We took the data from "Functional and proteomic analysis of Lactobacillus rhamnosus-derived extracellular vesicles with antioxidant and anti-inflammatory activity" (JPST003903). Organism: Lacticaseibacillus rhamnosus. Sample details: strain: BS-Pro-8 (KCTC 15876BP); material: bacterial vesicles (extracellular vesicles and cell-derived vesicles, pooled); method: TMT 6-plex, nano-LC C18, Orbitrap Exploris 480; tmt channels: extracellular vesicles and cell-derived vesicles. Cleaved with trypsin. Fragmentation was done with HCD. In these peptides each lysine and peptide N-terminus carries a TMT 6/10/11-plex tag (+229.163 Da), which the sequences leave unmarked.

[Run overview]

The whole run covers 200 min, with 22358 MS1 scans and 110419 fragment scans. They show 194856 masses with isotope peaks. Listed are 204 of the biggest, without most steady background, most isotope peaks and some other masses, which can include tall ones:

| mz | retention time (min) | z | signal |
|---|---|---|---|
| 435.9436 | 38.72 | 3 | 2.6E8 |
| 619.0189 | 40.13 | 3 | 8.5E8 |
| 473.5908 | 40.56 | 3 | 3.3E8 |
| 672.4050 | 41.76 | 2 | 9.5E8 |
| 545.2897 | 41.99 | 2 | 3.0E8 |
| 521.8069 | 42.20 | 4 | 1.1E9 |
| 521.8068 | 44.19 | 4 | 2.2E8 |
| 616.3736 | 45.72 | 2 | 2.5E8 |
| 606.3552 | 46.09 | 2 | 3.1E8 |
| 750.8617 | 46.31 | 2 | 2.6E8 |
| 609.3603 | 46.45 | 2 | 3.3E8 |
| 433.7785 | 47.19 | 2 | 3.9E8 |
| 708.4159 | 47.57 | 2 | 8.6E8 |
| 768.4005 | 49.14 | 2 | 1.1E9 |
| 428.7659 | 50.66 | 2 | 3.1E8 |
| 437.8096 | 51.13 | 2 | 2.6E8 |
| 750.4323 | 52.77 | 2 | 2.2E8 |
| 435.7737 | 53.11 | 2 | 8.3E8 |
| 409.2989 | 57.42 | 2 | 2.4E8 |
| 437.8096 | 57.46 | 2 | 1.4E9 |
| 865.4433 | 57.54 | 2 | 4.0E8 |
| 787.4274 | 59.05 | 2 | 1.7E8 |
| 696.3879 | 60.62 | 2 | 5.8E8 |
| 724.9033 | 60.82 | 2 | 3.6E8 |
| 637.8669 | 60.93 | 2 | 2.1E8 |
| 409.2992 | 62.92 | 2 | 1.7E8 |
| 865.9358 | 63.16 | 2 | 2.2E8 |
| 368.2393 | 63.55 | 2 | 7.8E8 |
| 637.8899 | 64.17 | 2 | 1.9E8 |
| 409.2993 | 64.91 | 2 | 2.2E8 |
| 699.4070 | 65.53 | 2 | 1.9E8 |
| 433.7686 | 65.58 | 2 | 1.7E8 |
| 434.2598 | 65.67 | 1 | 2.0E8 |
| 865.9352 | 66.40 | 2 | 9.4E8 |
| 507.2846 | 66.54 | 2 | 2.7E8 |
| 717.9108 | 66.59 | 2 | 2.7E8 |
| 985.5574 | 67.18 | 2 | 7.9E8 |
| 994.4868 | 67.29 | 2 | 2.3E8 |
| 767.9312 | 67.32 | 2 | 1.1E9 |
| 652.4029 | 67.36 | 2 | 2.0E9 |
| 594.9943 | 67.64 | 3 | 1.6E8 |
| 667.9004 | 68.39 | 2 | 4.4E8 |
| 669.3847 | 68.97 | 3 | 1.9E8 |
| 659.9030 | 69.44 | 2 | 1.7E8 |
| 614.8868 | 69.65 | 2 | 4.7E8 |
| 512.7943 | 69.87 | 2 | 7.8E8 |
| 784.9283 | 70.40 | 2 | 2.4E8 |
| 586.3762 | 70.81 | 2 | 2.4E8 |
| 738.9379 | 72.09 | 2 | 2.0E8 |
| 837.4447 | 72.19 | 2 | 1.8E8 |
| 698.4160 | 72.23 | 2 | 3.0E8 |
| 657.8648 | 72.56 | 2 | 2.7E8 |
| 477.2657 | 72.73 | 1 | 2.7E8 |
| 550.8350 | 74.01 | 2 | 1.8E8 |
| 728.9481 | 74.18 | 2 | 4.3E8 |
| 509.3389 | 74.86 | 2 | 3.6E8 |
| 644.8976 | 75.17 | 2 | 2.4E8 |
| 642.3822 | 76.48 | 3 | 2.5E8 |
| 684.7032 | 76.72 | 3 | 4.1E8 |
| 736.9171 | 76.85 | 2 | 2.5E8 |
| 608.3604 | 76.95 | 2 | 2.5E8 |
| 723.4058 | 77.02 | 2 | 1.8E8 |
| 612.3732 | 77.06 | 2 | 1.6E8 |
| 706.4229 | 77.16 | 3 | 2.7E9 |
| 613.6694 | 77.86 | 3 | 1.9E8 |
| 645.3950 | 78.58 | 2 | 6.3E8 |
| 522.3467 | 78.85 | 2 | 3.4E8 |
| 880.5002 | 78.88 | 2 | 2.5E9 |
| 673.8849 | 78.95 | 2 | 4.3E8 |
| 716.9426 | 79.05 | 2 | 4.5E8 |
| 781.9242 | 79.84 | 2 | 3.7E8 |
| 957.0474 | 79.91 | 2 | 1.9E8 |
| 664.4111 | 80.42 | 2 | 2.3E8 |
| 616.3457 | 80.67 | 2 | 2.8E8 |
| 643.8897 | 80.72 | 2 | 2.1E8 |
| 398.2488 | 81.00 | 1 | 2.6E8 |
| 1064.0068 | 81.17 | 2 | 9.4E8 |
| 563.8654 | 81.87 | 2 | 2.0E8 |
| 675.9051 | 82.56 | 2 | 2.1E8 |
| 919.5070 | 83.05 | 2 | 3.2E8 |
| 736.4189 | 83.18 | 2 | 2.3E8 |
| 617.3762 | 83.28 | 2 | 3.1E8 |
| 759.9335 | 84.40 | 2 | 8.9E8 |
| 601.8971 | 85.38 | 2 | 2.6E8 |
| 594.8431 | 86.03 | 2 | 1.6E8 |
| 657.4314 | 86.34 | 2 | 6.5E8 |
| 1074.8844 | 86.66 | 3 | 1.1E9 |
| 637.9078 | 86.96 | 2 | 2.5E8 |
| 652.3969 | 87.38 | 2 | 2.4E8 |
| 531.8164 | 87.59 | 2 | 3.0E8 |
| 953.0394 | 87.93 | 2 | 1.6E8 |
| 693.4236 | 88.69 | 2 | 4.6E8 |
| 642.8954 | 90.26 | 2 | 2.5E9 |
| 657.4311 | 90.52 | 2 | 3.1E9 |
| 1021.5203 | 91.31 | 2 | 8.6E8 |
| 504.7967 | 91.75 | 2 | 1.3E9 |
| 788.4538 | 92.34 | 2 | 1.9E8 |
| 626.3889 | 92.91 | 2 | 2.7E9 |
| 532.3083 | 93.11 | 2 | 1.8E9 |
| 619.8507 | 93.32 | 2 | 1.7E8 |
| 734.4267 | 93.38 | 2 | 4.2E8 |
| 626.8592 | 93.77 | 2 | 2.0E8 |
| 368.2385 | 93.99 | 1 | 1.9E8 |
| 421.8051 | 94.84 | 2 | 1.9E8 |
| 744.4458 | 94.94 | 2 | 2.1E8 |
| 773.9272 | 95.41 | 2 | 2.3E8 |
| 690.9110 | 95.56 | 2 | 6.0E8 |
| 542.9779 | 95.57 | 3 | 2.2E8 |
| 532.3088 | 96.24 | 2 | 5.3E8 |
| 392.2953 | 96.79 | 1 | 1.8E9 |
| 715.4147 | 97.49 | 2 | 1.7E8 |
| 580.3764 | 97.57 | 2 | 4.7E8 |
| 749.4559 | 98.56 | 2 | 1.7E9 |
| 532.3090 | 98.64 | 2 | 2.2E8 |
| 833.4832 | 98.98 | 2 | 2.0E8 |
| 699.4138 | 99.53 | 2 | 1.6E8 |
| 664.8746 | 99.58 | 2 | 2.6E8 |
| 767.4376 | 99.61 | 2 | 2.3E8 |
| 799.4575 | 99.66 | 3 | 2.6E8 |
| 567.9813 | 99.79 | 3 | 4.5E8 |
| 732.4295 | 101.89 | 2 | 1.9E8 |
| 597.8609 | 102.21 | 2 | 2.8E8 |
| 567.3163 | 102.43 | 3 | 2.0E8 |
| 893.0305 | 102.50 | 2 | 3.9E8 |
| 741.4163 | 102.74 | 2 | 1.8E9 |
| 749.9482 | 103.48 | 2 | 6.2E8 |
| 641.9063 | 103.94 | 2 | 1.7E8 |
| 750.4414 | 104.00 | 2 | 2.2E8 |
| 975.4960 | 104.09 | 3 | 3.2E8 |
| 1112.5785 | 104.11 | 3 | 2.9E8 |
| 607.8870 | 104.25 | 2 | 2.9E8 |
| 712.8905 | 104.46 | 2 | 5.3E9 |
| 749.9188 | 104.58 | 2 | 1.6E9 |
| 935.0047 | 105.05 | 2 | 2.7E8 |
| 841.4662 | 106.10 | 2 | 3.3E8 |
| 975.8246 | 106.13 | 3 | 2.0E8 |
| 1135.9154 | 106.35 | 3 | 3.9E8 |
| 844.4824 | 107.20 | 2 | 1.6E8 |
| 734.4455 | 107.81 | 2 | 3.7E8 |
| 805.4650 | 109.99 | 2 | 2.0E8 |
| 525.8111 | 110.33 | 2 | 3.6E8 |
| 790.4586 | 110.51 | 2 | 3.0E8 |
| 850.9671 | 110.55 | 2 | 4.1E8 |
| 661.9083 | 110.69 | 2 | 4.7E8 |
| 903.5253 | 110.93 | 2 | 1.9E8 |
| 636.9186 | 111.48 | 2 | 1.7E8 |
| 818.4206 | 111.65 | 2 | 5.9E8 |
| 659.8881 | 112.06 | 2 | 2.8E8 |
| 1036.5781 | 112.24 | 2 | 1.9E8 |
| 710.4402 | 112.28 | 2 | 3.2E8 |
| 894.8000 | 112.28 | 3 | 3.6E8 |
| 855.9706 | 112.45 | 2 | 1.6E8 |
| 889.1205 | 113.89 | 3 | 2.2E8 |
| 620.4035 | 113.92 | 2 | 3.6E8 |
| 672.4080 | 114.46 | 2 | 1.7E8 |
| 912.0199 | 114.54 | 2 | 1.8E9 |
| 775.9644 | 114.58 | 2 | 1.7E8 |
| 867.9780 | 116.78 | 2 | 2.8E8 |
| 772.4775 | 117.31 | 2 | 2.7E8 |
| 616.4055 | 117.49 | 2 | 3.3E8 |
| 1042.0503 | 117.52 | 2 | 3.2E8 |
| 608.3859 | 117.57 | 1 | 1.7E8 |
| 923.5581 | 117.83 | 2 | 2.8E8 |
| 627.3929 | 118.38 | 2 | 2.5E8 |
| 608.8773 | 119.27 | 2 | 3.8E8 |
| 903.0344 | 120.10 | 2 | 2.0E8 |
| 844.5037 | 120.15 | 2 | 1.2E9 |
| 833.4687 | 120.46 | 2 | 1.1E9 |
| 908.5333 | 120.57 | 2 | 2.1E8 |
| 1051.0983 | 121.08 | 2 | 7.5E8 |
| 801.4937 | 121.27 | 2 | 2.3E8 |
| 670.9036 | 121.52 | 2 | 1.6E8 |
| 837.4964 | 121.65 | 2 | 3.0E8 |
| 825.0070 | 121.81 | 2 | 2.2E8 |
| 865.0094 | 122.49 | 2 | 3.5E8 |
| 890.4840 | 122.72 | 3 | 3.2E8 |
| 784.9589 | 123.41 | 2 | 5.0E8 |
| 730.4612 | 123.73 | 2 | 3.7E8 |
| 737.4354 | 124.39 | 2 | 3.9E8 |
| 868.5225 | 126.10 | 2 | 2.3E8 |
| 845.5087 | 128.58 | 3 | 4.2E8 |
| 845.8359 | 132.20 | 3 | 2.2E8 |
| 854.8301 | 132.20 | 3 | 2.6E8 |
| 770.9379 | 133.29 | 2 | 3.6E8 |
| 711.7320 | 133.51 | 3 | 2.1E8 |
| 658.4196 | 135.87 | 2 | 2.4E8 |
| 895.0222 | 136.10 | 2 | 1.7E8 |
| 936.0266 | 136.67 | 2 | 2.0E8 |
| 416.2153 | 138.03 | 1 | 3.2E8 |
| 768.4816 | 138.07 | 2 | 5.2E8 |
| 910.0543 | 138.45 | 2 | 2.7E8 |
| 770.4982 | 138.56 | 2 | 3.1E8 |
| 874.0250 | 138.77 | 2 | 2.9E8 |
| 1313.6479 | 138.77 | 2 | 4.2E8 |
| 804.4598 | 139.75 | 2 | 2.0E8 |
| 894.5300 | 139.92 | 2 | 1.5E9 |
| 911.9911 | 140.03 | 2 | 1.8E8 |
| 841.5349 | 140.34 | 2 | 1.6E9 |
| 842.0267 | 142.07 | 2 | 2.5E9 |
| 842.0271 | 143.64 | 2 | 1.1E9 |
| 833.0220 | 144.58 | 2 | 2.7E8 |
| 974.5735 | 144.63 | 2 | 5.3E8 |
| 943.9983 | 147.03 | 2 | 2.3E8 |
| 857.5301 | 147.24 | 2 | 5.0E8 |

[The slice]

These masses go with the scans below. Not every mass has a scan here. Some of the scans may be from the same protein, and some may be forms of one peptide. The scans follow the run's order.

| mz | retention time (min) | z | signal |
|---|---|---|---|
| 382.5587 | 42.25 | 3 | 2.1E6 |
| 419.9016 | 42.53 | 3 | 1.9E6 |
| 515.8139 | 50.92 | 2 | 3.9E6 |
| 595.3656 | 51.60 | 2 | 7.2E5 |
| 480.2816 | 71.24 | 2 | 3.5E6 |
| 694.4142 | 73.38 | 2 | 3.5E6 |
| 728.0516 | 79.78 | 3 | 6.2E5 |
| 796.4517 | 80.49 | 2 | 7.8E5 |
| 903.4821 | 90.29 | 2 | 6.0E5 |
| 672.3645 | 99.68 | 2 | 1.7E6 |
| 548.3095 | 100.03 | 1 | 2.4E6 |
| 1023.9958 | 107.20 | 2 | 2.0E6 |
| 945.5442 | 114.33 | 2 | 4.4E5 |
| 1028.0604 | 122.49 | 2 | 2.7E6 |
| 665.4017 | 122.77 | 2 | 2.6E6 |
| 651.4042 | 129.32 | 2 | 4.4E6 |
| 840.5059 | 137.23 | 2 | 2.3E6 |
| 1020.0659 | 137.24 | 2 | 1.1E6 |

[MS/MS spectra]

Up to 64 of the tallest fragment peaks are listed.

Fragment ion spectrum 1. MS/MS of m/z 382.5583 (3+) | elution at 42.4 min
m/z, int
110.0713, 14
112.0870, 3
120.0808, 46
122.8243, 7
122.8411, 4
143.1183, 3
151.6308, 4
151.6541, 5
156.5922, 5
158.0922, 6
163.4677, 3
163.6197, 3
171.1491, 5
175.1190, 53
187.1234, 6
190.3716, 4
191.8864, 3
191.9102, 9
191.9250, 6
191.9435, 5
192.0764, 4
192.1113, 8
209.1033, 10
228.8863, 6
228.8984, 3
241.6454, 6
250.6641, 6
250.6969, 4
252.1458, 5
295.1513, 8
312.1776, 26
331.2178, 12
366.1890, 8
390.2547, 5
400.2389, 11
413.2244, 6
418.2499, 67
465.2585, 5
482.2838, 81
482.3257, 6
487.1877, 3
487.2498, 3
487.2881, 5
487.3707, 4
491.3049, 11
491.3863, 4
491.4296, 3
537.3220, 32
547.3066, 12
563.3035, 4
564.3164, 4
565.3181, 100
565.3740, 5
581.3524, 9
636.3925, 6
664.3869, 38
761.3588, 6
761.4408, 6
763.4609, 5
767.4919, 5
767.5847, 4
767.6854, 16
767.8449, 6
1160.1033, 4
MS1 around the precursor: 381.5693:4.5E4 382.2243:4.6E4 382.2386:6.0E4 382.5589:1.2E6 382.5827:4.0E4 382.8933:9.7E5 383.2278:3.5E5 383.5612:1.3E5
First choice: TSFVVAHR 0.99
Interpreted peaks: {"110.0713": "Imm-H", "112.0870": "Imm-R-NH3", "120.0808": "Imm-F", "156.5922": "y2^2", "158.0922": "y1-NH3", "175.1190": "y1", "192.1113": "y3^2", "209.1033": "internal AH", "241.6454": "y4^2", "295.1513": "y2-NH3", "312.1776": "y2", "331.2178": "b1", "366.1890": "y3-NH3", "390.2547": "a2", "400.2389": "b2-H2O", "418.2499": "b2", "465.2585": "y4-NH3", "482.2838": "y4", "537.3220": "a3", "547.3066": "b3-H2O", "565.3181": "b3", "581.3524": "y5", "636.3925": "a4", "664.3869": "b4", "763.4609": "b5"}

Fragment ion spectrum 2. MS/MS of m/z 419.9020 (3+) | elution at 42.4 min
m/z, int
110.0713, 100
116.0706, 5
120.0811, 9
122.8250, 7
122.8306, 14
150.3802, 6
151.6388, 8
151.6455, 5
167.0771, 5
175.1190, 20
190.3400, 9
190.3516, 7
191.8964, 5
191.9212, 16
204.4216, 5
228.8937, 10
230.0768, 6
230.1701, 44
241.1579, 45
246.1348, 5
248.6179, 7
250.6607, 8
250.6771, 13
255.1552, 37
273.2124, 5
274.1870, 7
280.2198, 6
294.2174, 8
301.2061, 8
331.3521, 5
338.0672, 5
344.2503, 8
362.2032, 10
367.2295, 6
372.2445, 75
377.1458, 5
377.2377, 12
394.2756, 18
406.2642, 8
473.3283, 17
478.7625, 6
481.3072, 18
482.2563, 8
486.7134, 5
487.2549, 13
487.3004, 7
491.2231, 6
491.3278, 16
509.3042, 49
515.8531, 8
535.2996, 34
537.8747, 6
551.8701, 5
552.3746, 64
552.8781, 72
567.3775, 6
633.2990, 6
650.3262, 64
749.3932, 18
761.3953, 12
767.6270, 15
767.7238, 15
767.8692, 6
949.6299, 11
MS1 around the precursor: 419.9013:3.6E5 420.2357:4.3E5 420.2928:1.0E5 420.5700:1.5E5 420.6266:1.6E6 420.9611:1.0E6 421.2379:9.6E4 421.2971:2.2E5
First choice: AAHVDNFVR 0.99
Interpreted peaks: {"110.0713": "Imm-H", "120.0811": "Imm-F", "175.1190": "y1", "230.0768": "internal DN", "230.1701": "tag ion", "255.1552": "b3^2", "273.2124": "a1", "274.1870": "y2", "301.2061": "b1", "344.2503": "a2", "362.2032": "b5^2", "372.2445": "b2", "377.1458": "internal DNF", "481.3072": "a3", "509.3042": "b3", "535.2996": "y4", "633.2990": "y5-NH3", "650.3262": "y5", "749.3932": "y6"}

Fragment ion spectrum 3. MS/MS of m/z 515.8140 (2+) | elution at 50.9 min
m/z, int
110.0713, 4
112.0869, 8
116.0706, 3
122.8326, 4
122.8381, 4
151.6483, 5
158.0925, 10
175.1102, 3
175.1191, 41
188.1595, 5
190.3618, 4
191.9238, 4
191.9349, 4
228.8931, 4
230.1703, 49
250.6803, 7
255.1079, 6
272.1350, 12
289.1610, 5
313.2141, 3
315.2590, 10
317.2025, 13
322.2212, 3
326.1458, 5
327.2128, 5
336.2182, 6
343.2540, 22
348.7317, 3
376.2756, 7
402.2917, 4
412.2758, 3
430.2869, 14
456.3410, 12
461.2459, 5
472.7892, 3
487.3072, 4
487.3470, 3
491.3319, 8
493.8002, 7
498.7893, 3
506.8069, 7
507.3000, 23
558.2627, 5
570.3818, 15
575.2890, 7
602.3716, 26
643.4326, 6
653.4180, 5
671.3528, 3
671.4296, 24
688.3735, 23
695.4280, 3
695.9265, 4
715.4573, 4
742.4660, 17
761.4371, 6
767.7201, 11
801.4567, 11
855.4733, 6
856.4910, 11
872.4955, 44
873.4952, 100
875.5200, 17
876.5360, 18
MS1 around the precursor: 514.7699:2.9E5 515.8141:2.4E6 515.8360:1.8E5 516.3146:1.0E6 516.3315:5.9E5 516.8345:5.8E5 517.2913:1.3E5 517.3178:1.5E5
First choice: LLNTANR 0.99
Interpreted peaks: {"112.0869": "Imm-R-NH3", "158.0925": "y1-NH3", "175.1191": "y1", "230.1703": "tag ion", "272.1350": "y2-NH3", "289.1610": "y2", "315.2590": "a1", "343.2540": "b1", "456.3410": "b2", "461.2459": "y4", "506.8069": "parent-H2O^2", "507.3000": "parent-NH3^2", "558.2627": "y5-NH3", "570.3818": "b3", "575.2890": "y5", "643.4326": "a4", "653.4180": "b4-H2O", "671.3528": "y6-NH3", "671.4296": "b4", "688.3735": "y6", "742.4660": "b5"}

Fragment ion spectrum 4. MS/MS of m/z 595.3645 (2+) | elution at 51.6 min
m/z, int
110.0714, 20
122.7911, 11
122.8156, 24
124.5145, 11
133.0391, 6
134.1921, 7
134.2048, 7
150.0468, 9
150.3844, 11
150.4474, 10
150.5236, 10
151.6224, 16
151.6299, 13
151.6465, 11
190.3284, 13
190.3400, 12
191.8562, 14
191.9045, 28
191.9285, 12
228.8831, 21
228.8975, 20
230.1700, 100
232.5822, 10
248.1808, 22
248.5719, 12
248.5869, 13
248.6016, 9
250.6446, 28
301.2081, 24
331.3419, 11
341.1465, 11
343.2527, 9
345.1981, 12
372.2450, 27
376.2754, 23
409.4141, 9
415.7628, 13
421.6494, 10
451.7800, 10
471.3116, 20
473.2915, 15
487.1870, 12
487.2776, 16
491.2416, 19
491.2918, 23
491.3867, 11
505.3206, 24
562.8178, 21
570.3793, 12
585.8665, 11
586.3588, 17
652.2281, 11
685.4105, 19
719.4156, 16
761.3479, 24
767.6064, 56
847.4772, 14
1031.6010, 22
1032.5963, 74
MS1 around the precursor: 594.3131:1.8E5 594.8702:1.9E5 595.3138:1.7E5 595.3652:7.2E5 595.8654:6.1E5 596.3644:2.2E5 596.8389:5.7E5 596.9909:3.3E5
First choice: AAVVDEK 0.99
Interpreted peaks: {"230.1700": "tag ion", "301.2081": "b1", "372.2450": "b2", "376.2754": "y1", "471.3116": "b3", "505.3206": "y2", "570.3793": "b4", "586.3588": "parent-H2O^2", "685.4105": "b5", "719.4156": "y4"}

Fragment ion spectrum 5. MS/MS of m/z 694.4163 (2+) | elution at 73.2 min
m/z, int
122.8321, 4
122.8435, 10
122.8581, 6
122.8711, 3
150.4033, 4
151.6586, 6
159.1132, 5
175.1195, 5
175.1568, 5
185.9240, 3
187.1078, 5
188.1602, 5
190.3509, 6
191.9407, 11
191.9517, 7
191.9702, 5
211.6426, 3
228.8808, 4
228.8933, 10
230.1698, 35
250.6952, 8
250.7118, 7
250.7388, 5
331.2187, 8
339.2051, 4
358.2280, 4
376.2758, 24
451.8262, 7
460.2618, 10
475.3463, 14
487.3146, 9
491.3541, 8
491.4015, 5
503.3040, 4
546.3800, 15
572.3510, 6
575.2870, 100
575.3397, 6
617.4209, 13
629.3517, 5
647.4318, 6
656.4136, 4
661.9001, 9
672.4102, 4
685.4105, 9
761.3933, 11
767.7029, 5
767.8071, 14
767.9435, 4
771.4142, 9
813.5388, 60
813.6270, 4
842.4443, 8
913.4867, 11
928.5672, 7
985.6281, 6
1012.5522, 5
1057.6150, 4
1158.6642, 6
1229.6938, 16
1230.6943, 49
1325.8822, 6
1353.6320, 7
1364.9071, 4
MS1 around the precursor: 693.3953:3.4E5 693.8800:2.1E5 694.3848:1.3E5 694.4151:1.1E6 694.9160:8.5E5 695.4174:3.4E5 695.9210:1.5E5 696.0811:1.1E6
First choice: TEDPVAAVK 0.99
Interpreted peaks: {"230.1698": "tag ion", "331.2187": "b1", "339.2051": "internal PVAA", "376.2758": "y1", "460.2618": "b2", "475.3463": "y2", "546.3800": "y3", "575.2870": "b3", "617.4209": "y4", "685.4105": "parent-H2O^2", "771.4142": "b5", "813.5388": "y6", "842.4443": "b6", "913.4867": "b7", "928.5672": "y7", "1012.5522": "b8", "1057.6150": "y8"}

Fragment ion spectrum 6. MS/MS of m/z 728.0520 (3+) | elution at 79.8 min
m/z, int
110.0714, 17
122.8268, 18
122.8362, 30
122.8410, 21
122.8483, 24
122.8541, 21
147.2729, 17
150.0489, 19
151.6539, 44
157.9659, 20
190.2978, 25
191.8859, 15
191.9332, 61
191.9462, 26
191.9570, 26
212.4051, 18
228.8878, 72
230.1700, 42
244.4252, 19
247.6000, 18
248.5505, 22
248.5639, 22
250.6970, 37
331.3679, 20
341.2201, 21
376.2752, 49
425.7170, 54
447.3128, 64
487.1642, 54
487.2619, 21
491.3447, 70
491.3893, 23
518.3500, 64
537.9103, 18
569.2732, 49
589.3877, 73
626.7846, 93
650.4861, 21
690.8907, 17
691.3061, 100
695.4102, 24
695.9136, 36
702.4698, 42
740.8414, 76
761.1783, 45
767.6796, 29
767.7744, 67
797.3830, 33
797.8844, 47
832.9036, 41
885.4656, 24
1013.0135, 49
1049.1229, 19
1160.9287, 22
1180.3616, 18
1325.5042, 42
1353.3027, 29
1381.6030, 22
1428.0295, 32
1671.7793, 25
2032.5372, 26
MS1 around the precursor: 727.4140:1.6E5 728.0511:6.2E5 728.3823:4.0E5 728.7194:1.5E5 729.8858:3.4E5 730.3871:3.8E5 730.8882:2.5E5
First choice: YGREDATDDEVLAAAK 0.99
Interpreted peaks: {"230.1700": "tag ion", "376.2752": "y1", "425.7170": "b5^2", "447.3128": "y2", "518.3500": "y3", "569.2732": "b8^2", "589.3877": "y4", "626.7846": "b9^2", "691.3061": "b10^2", "702.4698": "y5", "740.8414": "b11^2", "797.3830": "b12^2", "797.8844": "b12^2 isotope", "832.9036": "b13^2", "1381.6030": "b10"}

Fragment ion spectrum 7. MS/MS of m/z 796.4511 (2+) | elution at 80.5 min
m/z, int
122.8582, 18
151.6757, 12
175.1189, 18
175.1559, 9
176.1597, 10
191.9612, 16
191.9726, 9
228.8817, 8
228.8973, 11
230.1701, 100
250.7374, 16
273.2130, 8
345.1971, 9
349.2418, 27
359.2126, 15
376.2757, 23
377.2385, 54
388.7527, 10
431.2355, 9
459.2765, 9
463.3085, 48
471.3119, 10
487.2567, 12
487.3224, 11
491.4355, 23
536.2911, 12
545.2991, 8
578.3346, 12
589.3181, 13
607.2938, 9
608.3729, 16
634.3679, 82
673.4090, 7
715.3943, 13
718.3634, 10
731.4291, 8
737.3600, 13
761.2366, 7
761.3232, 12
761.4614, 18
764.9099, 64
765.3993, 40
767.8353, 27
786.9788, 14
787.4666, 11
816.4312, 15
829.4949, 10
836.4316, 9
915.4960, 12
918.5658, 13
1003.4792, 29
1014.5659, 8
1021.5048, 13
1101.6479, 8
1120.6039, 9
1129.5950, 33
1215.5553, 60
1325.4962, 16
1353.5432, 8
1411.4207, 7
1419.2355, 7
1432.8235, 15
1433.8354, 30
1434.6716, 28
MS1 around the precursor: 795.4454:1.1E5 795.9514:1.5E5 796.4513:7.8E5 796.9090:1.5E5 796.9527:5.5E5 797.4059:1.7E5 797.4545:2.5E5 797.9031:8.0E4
First choice: ELGATDVVN(+0.98)SK 0.90
Interpreted peaks: {"230.1701": "tag ion", "359.2126": "b1", "376.2757": "y1", "463.3085": "y2", "578.3346": "y3", "816.4312": "b6", "915.4960": "b7", "1014.5659": "b8", "1120.6039": "y9", "1129.5950": "b9"}

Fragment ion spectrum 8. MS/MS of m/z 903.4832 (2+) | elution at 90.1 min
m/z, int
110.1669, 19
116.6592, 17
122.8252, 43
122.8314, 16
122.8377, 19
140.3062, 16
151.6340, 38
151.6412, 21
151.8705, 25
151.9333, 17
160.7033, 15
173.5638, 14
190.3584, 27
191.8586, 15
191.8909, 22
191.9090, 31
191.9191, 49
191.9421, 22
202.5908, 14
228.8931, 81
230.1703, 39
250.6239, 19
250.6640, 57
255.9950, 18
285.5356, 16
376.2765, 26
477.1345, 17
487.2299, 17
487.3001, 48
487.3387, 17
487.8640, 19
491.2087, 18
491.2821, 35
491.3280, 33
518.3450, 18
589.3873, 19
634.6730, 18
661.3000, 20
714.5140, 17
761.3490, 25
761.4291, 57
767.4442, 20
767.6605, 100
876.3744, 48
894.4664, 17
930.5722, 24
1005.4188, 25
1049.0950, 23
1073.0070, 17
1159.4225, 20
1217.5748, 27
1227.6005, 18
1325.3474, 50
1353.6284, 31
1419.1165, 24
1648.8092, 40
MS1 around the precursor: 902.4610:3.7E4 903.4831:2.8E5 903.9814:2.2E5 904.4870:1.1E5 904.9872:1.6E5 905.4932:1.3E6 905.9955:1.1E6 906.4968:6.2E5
Relative to scan 6, the neutral mass is about 376.18 Da lighter. Recurring here: scan 6's y1, y3 and y4. Moved by the same mass: scan 6's b10 to 1005.4188 (b7 here).
First choice: EDATDDEVLAAAK 0.90
Interpreted peaks: {"230.1703": "tag ion", "376.2765": "y1", "518.3450": "y3", "589.3873": "y4", "761.3490": "b5", "876.3744": "b6", "894.4664": "parent-H2O^2", "930.5722": "y7", "1005.4188": "b7", "1217.5748": "b9"}

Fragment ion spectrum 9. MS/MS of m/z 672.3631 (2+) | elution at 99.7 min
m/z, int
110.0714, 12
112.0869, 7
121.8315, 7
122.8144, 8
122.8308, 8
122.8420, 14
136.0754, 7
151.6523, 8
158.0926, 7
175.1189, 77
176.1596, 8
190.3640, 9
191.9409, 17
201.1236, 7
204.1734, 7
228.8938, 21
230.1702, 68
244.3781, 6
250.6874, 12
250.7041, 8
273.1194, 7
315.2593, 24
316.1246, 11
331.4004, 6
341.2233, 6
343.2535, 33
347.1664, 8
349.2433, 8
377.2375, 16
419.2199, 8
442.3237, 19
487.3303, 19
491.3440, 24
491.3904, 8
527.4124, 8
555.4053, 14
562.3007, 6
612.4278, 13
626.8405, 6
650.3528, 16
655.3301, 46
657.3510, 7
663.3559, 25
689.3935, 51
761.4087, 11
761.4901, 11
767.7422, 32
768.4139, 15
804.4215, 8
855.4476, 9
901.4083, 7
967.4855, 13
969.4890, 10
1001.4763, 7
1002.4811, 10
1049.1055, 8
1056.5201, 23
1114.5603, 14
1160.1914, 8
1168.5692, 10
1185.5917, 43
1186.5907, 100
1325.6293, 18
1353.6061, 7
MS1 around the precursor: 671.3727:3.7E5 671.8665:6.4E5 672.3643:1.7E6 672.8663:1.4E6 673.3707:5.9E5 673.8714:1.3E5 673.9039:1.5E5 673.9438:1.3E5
First choice: FYDISGGSIR 0.99
Interpreted peaks: {"112.0869": "Imm-R-NH3", "136.0754": "Imm-Y", "158.0926": "y1-NH3", "175.1189": "y1", "230.1702": "tag ion", "349.2433": "a1", "377.2375": "b1", "655.3301": "b3", "663.3559": "parent-H2O^2", "689.3935": "y7", "768.4139": "b4", "804.4215": "y8", "855.4476": "b5", "967.4855": "y9", "969.4890": "b7", "1056.5201": "b8"}

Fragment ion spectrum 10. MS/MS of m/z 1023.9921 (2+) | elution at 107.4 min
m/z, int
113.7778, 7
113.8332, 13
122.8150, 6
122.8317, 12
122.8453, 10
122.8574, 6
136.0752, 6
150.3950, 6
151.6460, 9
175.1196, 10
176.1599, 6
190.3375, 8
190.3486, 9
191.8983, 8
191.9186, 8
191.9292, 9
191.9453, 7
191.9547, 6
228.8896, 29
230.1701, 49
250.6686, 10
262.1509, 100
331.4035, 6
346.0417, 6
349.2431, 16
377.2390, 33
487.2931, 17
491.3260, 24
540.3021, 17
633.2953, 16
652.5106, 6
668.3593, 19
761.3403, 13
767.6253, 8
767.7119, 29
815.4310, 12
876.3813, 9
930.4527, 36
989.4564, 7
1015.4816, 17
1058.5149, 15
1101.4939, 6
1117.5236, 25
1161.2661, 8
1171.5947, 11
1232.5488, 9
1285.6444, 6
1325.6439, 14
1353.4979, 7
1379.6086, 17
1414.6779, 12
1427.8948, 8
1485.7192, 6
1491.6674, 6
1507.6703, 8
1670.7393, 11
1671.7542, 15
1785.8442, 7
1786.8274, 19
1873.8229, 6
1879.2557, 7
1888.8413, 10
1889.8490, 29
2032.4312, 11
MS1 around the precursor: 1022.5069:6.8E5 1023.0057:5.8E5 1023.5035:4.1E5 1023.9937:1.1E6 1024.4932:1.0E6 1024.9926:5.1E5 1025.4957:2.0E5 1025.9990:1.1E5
First choice: FYQFDQINEANADSR 0.99
Interpreted peaks: {"136.0752": "Imm-Y", "175.1196": "y1", "230.1701": "tag ion", "262.1509": "y2", "349.2431": "a1", "377.2390": "b1", "540.3021": "b2", "633.2953": "y6", "668.3593": "b3", "815.4310": "b4", "876.3813": "y8", "930.4527": "b5", "989.4564": "y9", "1015.4816": "parent-NH3^2", "1058.5149": "b6", "1117.5236": "y10", "1171.5947": "b7", "1232.5488": "y11", "1285.6444": "b8", "1379.6086": "y12", "1414.6779": "b9", "1485.7192": "b10", "1507.6703": "y13", "1670.7393": "y14", "1671.7542": "y14 isotope", "1785.8442": "b13"}

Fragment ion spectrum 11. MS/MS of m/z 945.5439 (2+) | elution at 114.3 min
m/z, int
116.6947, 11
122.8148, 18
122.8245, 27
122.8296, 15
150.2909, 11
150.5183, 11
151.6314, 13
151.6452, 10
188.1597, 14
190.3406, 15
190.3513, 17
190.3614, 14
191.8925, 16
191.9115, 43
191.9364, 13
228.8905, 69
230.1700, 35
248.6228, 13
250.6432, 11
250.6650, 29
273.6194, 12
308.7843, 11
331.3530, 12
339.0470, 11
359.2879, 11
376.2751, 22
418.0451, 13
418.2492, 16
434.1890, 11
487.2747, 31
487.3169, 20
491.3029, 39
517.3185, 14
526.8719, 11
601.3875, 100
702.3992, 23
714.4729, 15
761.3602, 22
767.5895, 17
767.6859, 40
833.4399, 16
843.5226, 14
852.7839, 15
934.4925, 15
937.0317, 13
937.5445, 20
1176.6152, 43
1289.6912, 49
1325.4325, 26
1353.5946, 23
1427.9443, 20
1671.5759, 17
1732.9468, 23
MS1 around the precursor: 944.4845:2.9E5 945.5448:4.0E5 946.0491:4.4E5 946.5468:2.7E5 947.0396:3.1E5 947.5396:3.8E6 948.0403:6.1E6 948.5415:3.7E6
First choice: STVGQMTLEIPAGK 0.99
Interpreted peaks: {"230.1700": "tag ion", "376.2751": "y1", "418.2492": "b2", "517.3185": "b3", "601.3875": "y4", "702.3992": "b5", "714.4729": "y5", "833.4399": "b6", "843.5226": "y6", "934.4925": "b7", "937.0317": "parent-NH3^2", "1176.6152": "b9", "1289.6912": "b10"}

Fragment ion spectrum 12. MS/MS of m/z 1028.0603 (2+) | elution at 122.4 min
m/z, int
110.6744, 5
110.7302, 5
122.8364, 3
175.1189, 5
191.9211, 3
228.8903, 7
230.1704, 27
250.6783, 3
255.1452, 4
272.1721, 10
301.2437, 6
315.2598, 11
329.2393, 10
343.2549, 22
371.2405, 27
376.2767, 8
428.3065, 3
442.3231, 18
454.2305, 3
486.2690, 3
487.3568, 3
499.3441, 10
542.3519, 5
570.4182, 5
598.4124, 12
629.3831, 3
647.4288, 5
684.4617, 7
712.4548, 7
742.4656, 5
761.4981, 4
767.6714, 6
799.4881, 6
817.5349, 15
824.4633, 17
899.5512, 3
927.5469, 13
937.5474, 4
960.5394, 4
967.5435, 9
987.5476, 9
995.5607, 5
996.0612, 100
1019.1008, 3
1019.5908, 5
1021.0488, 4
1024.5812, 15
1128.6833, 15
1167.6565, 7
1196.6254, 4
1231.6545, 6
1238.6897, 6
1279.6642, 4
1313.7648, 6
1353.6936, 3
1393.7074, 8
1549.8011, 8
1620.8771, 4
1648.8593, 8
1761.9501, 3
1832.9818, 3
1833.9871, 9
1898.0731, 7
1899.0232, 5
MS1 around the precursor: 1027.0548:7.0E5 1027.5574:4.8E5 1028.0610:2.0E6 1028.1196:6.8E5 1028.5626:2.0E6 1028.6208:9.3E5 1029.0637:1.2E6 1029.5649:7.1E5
First choice: IVGVNM(+15.99)GDSIPQIDVPR 0.99
Interpreted peaks: {"175.1189": "y1", "230.1704": "tag ion", "255.1452": "y2-NH3", "272.1721": "y2", "315.2598": "a1", "343.2549": "b1", "371.2405": "y3", "442.3231": "b2", "454.2305": "internal PQID", "486.2690": "y4", "499.3441": "b3", "570.4182": "a4", "598.4124": "b4", "684.4617": "a5", "712.4548": "b5", "824.4633": "y7", "937.5474": "y8", "967.5435": "b8-CH4SO", "996.0612": "parent-CH4SO^2", "1024.5812": "y9", "1167.6565": "b10-CH4SO", "1196.6254": "y11", "1231.6545": "b10", "1279.6642": "y12-CH4SO", "1393.7074": "y13-CH4SO", "1549.8011": "y15-CH4SO", "1620.8771": "b14-CH4SO", "1648.8593": "y16-CH4SO"}
Looks chimeric with: VVNSLGQPVDGLGTIK [z=2] - y1 376.2767, b2 428.3065, b3 542.3519, b4 629.3831, y4 647.4288, b5 742.4656, b6 799.4881, y6 817.5349, b7 927.5469, y9 1128.6833, b10 1238.6897, y11 1313.7648

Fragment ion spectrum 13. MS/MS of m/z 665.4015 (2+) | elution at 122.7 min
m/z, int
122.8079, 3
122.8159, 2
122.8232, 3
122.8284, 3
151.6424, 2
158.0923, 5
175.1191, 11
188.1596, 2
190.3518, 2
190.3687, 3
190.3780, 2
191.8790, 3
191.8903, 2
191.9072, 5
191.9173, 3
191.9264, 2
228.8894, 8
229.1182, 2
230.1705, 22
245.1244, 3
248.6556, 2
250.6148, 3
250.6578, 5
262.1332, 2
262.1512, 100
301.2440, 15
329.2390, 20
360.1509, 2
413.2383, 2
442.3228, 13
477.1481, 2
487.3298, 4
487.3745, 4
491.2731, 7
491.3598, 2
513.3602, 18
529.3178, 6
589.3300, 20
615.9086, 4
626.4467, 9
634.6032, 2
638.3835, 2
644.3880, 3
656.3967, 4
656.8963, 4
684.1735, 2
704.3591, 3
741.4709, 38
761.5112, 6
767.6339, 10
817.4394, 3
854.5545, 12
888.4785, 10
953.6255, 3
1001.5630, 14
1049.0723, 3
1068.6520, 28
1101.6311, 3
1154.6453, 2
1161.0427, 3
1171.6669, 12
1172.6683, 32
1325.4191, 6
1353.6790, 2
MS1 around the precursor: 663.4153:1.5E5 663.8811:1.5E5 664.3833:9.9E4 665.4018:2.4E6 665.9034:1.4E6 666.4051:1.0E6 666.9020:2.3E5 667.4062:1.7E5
First choice: VIAIDIVDSR 0.99
Interpreted peaks: {"158.0923": "y1-NH3", "175.1191": "y1", "229.1182": "internal ID", "230.1705": "tag ion", "245.1244": "y2-NH3", "262.1512": "y2", "301.2440": "a1", "329.2390": "b1", "360.1509": "y3-NH3", "413.2383": "internal IAID", "442.3228": "b2", "513.3602": "b3", "589.3300": "y5", "626.4467": "b4", "656.3967": "parent-H2O^2", "656.8963": "parent-H2O^2 isotope", "704.3591": "y6", "741.4709": "b5", "817.4394": "y7", "854.5545": "b6", "888.4785": "y8", "953.6255": "b7", "1001.5630": "y9", "1068.6520": "b8"}

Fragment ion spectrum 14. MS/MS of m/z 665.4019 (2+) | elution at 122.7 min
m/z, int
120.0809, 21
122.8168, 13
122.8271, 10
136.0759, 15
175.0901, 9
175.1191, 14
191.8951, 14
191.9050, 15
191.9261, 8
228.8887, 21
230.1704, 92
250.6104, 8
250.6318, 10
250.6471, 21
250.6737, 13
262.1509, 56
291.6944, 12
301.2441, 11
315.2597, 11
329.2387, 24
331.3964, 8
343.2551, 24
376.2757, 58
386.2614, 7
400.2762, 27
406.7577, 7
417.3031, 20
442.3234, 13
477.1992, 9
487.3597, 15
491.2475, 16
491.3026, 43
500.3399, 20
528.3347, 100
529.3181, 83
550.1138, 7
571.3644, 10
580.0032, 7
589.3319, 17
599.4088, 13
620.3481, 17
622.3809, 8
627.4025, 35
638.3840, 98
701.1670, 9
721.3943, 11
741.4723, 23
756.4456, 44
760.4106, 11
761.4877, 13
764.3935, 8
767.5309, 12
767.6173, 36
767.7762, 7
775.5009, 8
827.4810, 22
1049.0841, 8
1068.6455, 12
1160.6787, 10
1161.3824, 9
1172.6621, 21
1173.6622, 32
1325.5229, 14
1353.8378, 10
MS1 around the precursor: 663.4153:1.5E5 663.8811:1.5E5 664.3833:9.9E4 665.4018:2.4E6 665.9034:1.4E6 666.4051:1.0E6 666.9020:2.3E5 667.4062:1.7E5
Same precursor as scan 13 and at about the same time. The peaks in common include scan 13's b1, b2, b5, b8, y1, y2 and y5.
First choice: VIAIDIVDSR 0.90
Interpreted peaks: {"175.1191": "y1", "230.1704": "tag ion", "262.1509": "y2", "301.2441": "a1", "329.2387": "b1", "442.3234": "b2", "589.3319": "y5", "741.4723": "b5", "1068.6455": "b8"}

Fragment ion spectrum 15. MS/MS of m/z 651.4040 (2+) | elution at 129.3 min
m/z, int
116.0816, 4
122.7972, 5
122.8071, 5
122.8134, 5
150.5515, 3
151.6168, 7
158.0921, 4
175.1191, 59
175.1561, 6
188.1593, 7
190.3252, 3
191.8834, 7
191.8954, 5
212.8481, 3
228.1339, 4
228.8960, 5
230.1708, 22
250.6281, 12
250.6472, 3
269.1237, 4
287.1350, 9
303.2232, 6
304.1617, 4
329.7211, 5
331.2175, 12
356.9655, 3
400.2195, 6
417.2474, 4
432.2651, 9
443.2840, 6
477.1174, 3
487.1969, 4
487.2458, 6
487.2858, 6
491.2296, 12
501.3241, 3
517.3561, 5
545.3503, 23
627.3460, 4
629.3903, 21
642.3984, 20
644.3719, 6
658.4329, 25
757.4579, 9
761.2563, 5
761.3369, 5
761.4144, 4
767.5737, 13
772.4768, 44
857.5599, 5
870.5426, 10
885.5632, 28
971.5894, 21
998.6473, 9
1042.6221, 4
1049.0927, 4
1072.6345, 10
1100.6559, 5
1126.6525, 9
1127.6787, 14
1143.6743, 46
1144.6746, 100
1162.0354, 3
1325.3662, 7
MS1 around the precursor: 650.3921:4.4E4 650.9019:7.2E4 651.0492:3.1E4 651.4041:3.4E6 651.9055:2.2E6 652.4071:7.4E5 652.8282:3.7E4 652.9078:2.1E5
First choice: TTIINLLER 0.99
Interpreted peaks: {"158.0921": "y1-NH3", "175.1191": "y1", "228.1339": "internal IN", "230.1708": "tag ion", "287.1350": "y2-NH3", "303.2232": "a1", "304.1617": "y2", "331.2175": "b1", "400.2195": "y3-NH3", "417.2474": "y3", "432.2651": "b2", "517.3561": "a3", "545.3503": "b3", "627.3460": "y5-NH3", "642.3984": "parent-H2O^2", "644.3719": "y5", "658.4329": "b4", "757.4579": "y6", "772.4768": "b5", "870.5426": "y7", "885.5632": "b6", "971.5894": "y8", "998.6473": "b7", "1127.6787": "b8"}

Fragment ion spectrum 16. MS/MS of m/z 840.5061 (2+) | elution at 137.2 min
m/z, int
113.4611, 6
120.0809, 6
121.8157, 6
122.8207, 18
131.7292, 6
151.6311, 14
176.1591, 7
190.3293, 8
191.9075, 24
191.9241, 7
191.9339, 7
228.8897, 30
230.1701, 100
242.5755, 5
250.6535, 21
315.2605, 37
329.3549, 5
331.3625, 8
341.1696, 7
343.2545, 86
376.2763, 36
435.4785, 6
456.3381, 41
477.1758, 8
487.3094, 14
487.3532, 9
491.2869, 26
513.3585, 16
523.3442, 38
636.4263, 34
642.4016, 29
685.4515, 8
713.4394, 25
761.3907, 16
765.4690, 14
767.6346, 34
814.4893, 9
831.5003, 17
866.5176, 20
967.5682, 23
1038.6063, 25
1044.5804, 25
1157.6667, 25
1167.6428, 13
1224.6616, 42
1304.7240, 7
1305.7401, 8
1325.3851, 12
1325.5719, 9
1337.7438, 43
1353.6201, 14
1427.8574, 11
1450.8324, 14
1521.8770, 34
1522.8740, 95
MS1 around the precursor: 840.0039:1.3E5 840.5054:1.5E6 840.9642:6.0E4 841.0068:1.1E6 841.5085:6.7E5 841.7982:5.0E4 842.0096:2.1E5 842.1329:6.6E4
First choice: ILGEATTEIFK 0.99
Interpreted peaks: {"120.0809": "Imm-F", "230.1701": "tag ion", "315.2605": "a1", "343.2545": "b1", "376.2763": "y1", "456.3381": "b2", "513.3585": "b3", "523.3442": "y2", "636.4263": "y3", "642.4016": "b4", "713.4394": "b5", "765.4690": "y4", "814.4893": "b6", "831.5003": "parent-H2O^2", "866.5176": "y5", "967.5682": "y6", "1038.6063": "y7", "1044.5804": "b8", "1157.6667": "b9", "1167.6428": "y8", "1224.6616": "y9", "1304.7240": "b10", "1337.7438": "y10"}

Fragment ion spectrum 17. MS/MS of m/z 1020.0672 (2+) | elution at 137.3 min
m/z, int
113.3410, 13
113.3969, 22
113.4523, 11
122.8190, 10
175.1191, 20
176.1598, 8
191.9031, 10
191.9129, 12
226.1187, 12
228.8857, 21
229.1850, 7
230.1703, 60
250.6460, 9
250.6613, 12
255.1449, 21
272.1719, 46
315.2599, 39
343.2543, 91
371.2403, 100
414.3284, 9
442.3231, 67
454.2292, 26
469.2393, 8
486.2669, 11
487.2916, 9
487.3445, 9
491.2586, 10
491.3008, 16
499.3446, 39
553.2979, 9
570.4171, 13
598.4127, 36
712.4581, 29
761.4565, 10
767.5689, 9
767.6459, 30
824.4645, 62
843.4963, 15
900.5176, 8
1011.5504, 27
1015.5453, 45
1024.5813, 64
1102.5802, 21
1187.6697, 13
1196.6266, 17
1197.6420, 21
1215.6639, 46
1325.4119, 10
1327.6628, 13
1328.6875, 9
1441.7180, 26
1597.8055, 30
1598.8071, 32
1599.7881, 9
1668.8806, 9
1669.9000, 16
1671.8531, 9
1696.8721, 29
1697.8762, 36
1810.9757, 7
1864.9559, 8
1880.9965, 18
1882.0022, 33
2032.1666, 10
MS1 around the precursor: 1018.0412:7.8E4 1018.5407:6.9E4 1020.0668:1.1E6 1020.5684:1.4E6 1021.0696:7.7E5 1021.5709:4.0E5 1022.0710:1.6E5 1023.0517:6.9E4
Relative to scan 12, this peptide measures about 15.99 Da lighter. Recurring here: that scan's b5, y1, y2, y3, y4, y7, y9 and y11. Shifted by that mass: scan 12's b10 to 1215.6639.
First choice: IVGVNMGDSIPQIDVPR 0.99
Interpreted peaks: {"175.1191": "y1", "226.1187": "internal PQ", "230.1703": "tag ion", "255.1449": "y2-NH3", "272.1719": "y2", "315.2599": "a1", "343.2543": "b1", "371.2403": "y3", "414.3284": "a2", "442.3231": "b2", "454.2292": "internal PQID", "469.2393": "y4-NH3", "486.2669": "y4", "499.3446": "b3", "553.2979": "internal PQIDV", "570.4171": "a4", "598.4127": "b4", "712.4581": "b5", "824.4645": "y7", "843.4963": "b6", "900.5176": "b7", "1011.5504": "parent-NH3^2", "1015.5453": "b8", "1024.5813": "y9", "1102.5802": "b9", "1187.6697": "a10", "1196.6266": "y11", "1197.6420": "b10-H2O", "1215.6639": "b10", "1327.6628": "y12", "1441.7180": "y13", "1597.8055": "y15", "1598.8071": "y15 isotope", "1668.8806": "b14", "1696.8721": "y16", "1697.8762": "y16 isotope"}

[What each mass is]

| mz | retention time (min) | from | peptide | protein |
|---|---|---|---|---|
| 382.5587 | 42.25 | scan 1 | TSFVVAHR | ABC transporter ATP-binding protein (A0AAP8J1Q8) |
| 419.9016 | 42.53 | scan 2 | AAHVDNFVR | ABC transporter ATP-binding protein (A0AAP8J1Q8) |
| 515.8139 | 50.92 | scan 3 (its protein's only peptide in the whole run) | LLNTANR | YibE/F family protein (A0AB74IDS3) (rests on one peptide) |
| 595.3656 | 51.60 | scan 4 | AAVVDEK | Aryl-alcohol dehydrogenase (A0A171J5S6) |
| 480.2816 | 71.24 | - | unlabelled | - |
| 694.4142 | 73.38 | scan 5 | TEDPVAAVK | Aryl-alcohol dehydrogenase (A0A171J5S6) |
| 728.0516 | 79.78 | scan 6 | YGREDATDDEVLAAAK | ABC transporter ATP-binding protein (A0AAP8J1Q8) |
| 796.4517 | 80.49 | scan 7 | ELGATDVVN(+0.98)SK | Aryl-alcohol dehydrogenase (A0A171J5S6) |
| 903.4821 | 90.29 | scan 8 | EDATDDEVLAAAK | ABC transporter ATP-binding protein (A0AAP8J1Q8) |
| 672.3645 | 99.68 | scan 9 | FYDISGGSIR | ABC transporter ATP-binding protein (A0AAP8J1Q8) |
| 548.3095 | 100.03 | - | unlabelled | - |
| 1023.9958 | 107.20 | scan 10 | FYQFDQINEANADSR | Aryl-alcohol dehydrogenase (A0A171J5S6) |
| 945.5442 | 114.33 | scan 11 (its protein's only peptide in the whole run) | STVGQMTLEIPAGK | NUDIX hydrolase (A0A7X2M275) (rests on one peptide) |
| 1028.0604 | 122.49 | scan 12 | IVGVNM(+15.99)GDSIPQIDVPR | Aryl-alcohol dehydrogenase (A0A171J5S6) |
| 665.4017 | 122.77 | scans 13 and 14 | VIAIDIVDSR | Aryl-alcohol dehydrogenase (A0A171J5S6) |
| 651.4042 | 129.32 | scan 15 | TTIINLLER | ABC transporter ATP-binding protein (A0AAP8J1Q8) |
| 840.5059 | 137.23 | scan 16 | ILGEATTEIFK | ABC transporter ATP-binding protein (A0AAP8J1Q8) |
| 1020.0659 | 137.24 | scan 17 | IVGVNMGDSIPQIDVPR | Aryl-alcohol dehydrogenase (A0A171J5S6) |

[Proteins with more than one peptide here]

- Scans 1, 2, 6, 8, 9, 15 and 16: 7 peptides of ABC transporter ATP-binding protein (CYJ91_03520, A0AAP8J1Q8). These scans cover residues 70-80, 425-443, 481-505 and 572-579 of its 627 residues.
- Scans 4, 5, 7, 10, 12, 13, 14 and 17: 6 peptides of Aryl-alcohol dehydrogenase (BWR10_13190, A0A171J5S6). These scans cover residues 5-11, 213-222, 228-247, 306-322 and 340-354 of its 373 residues.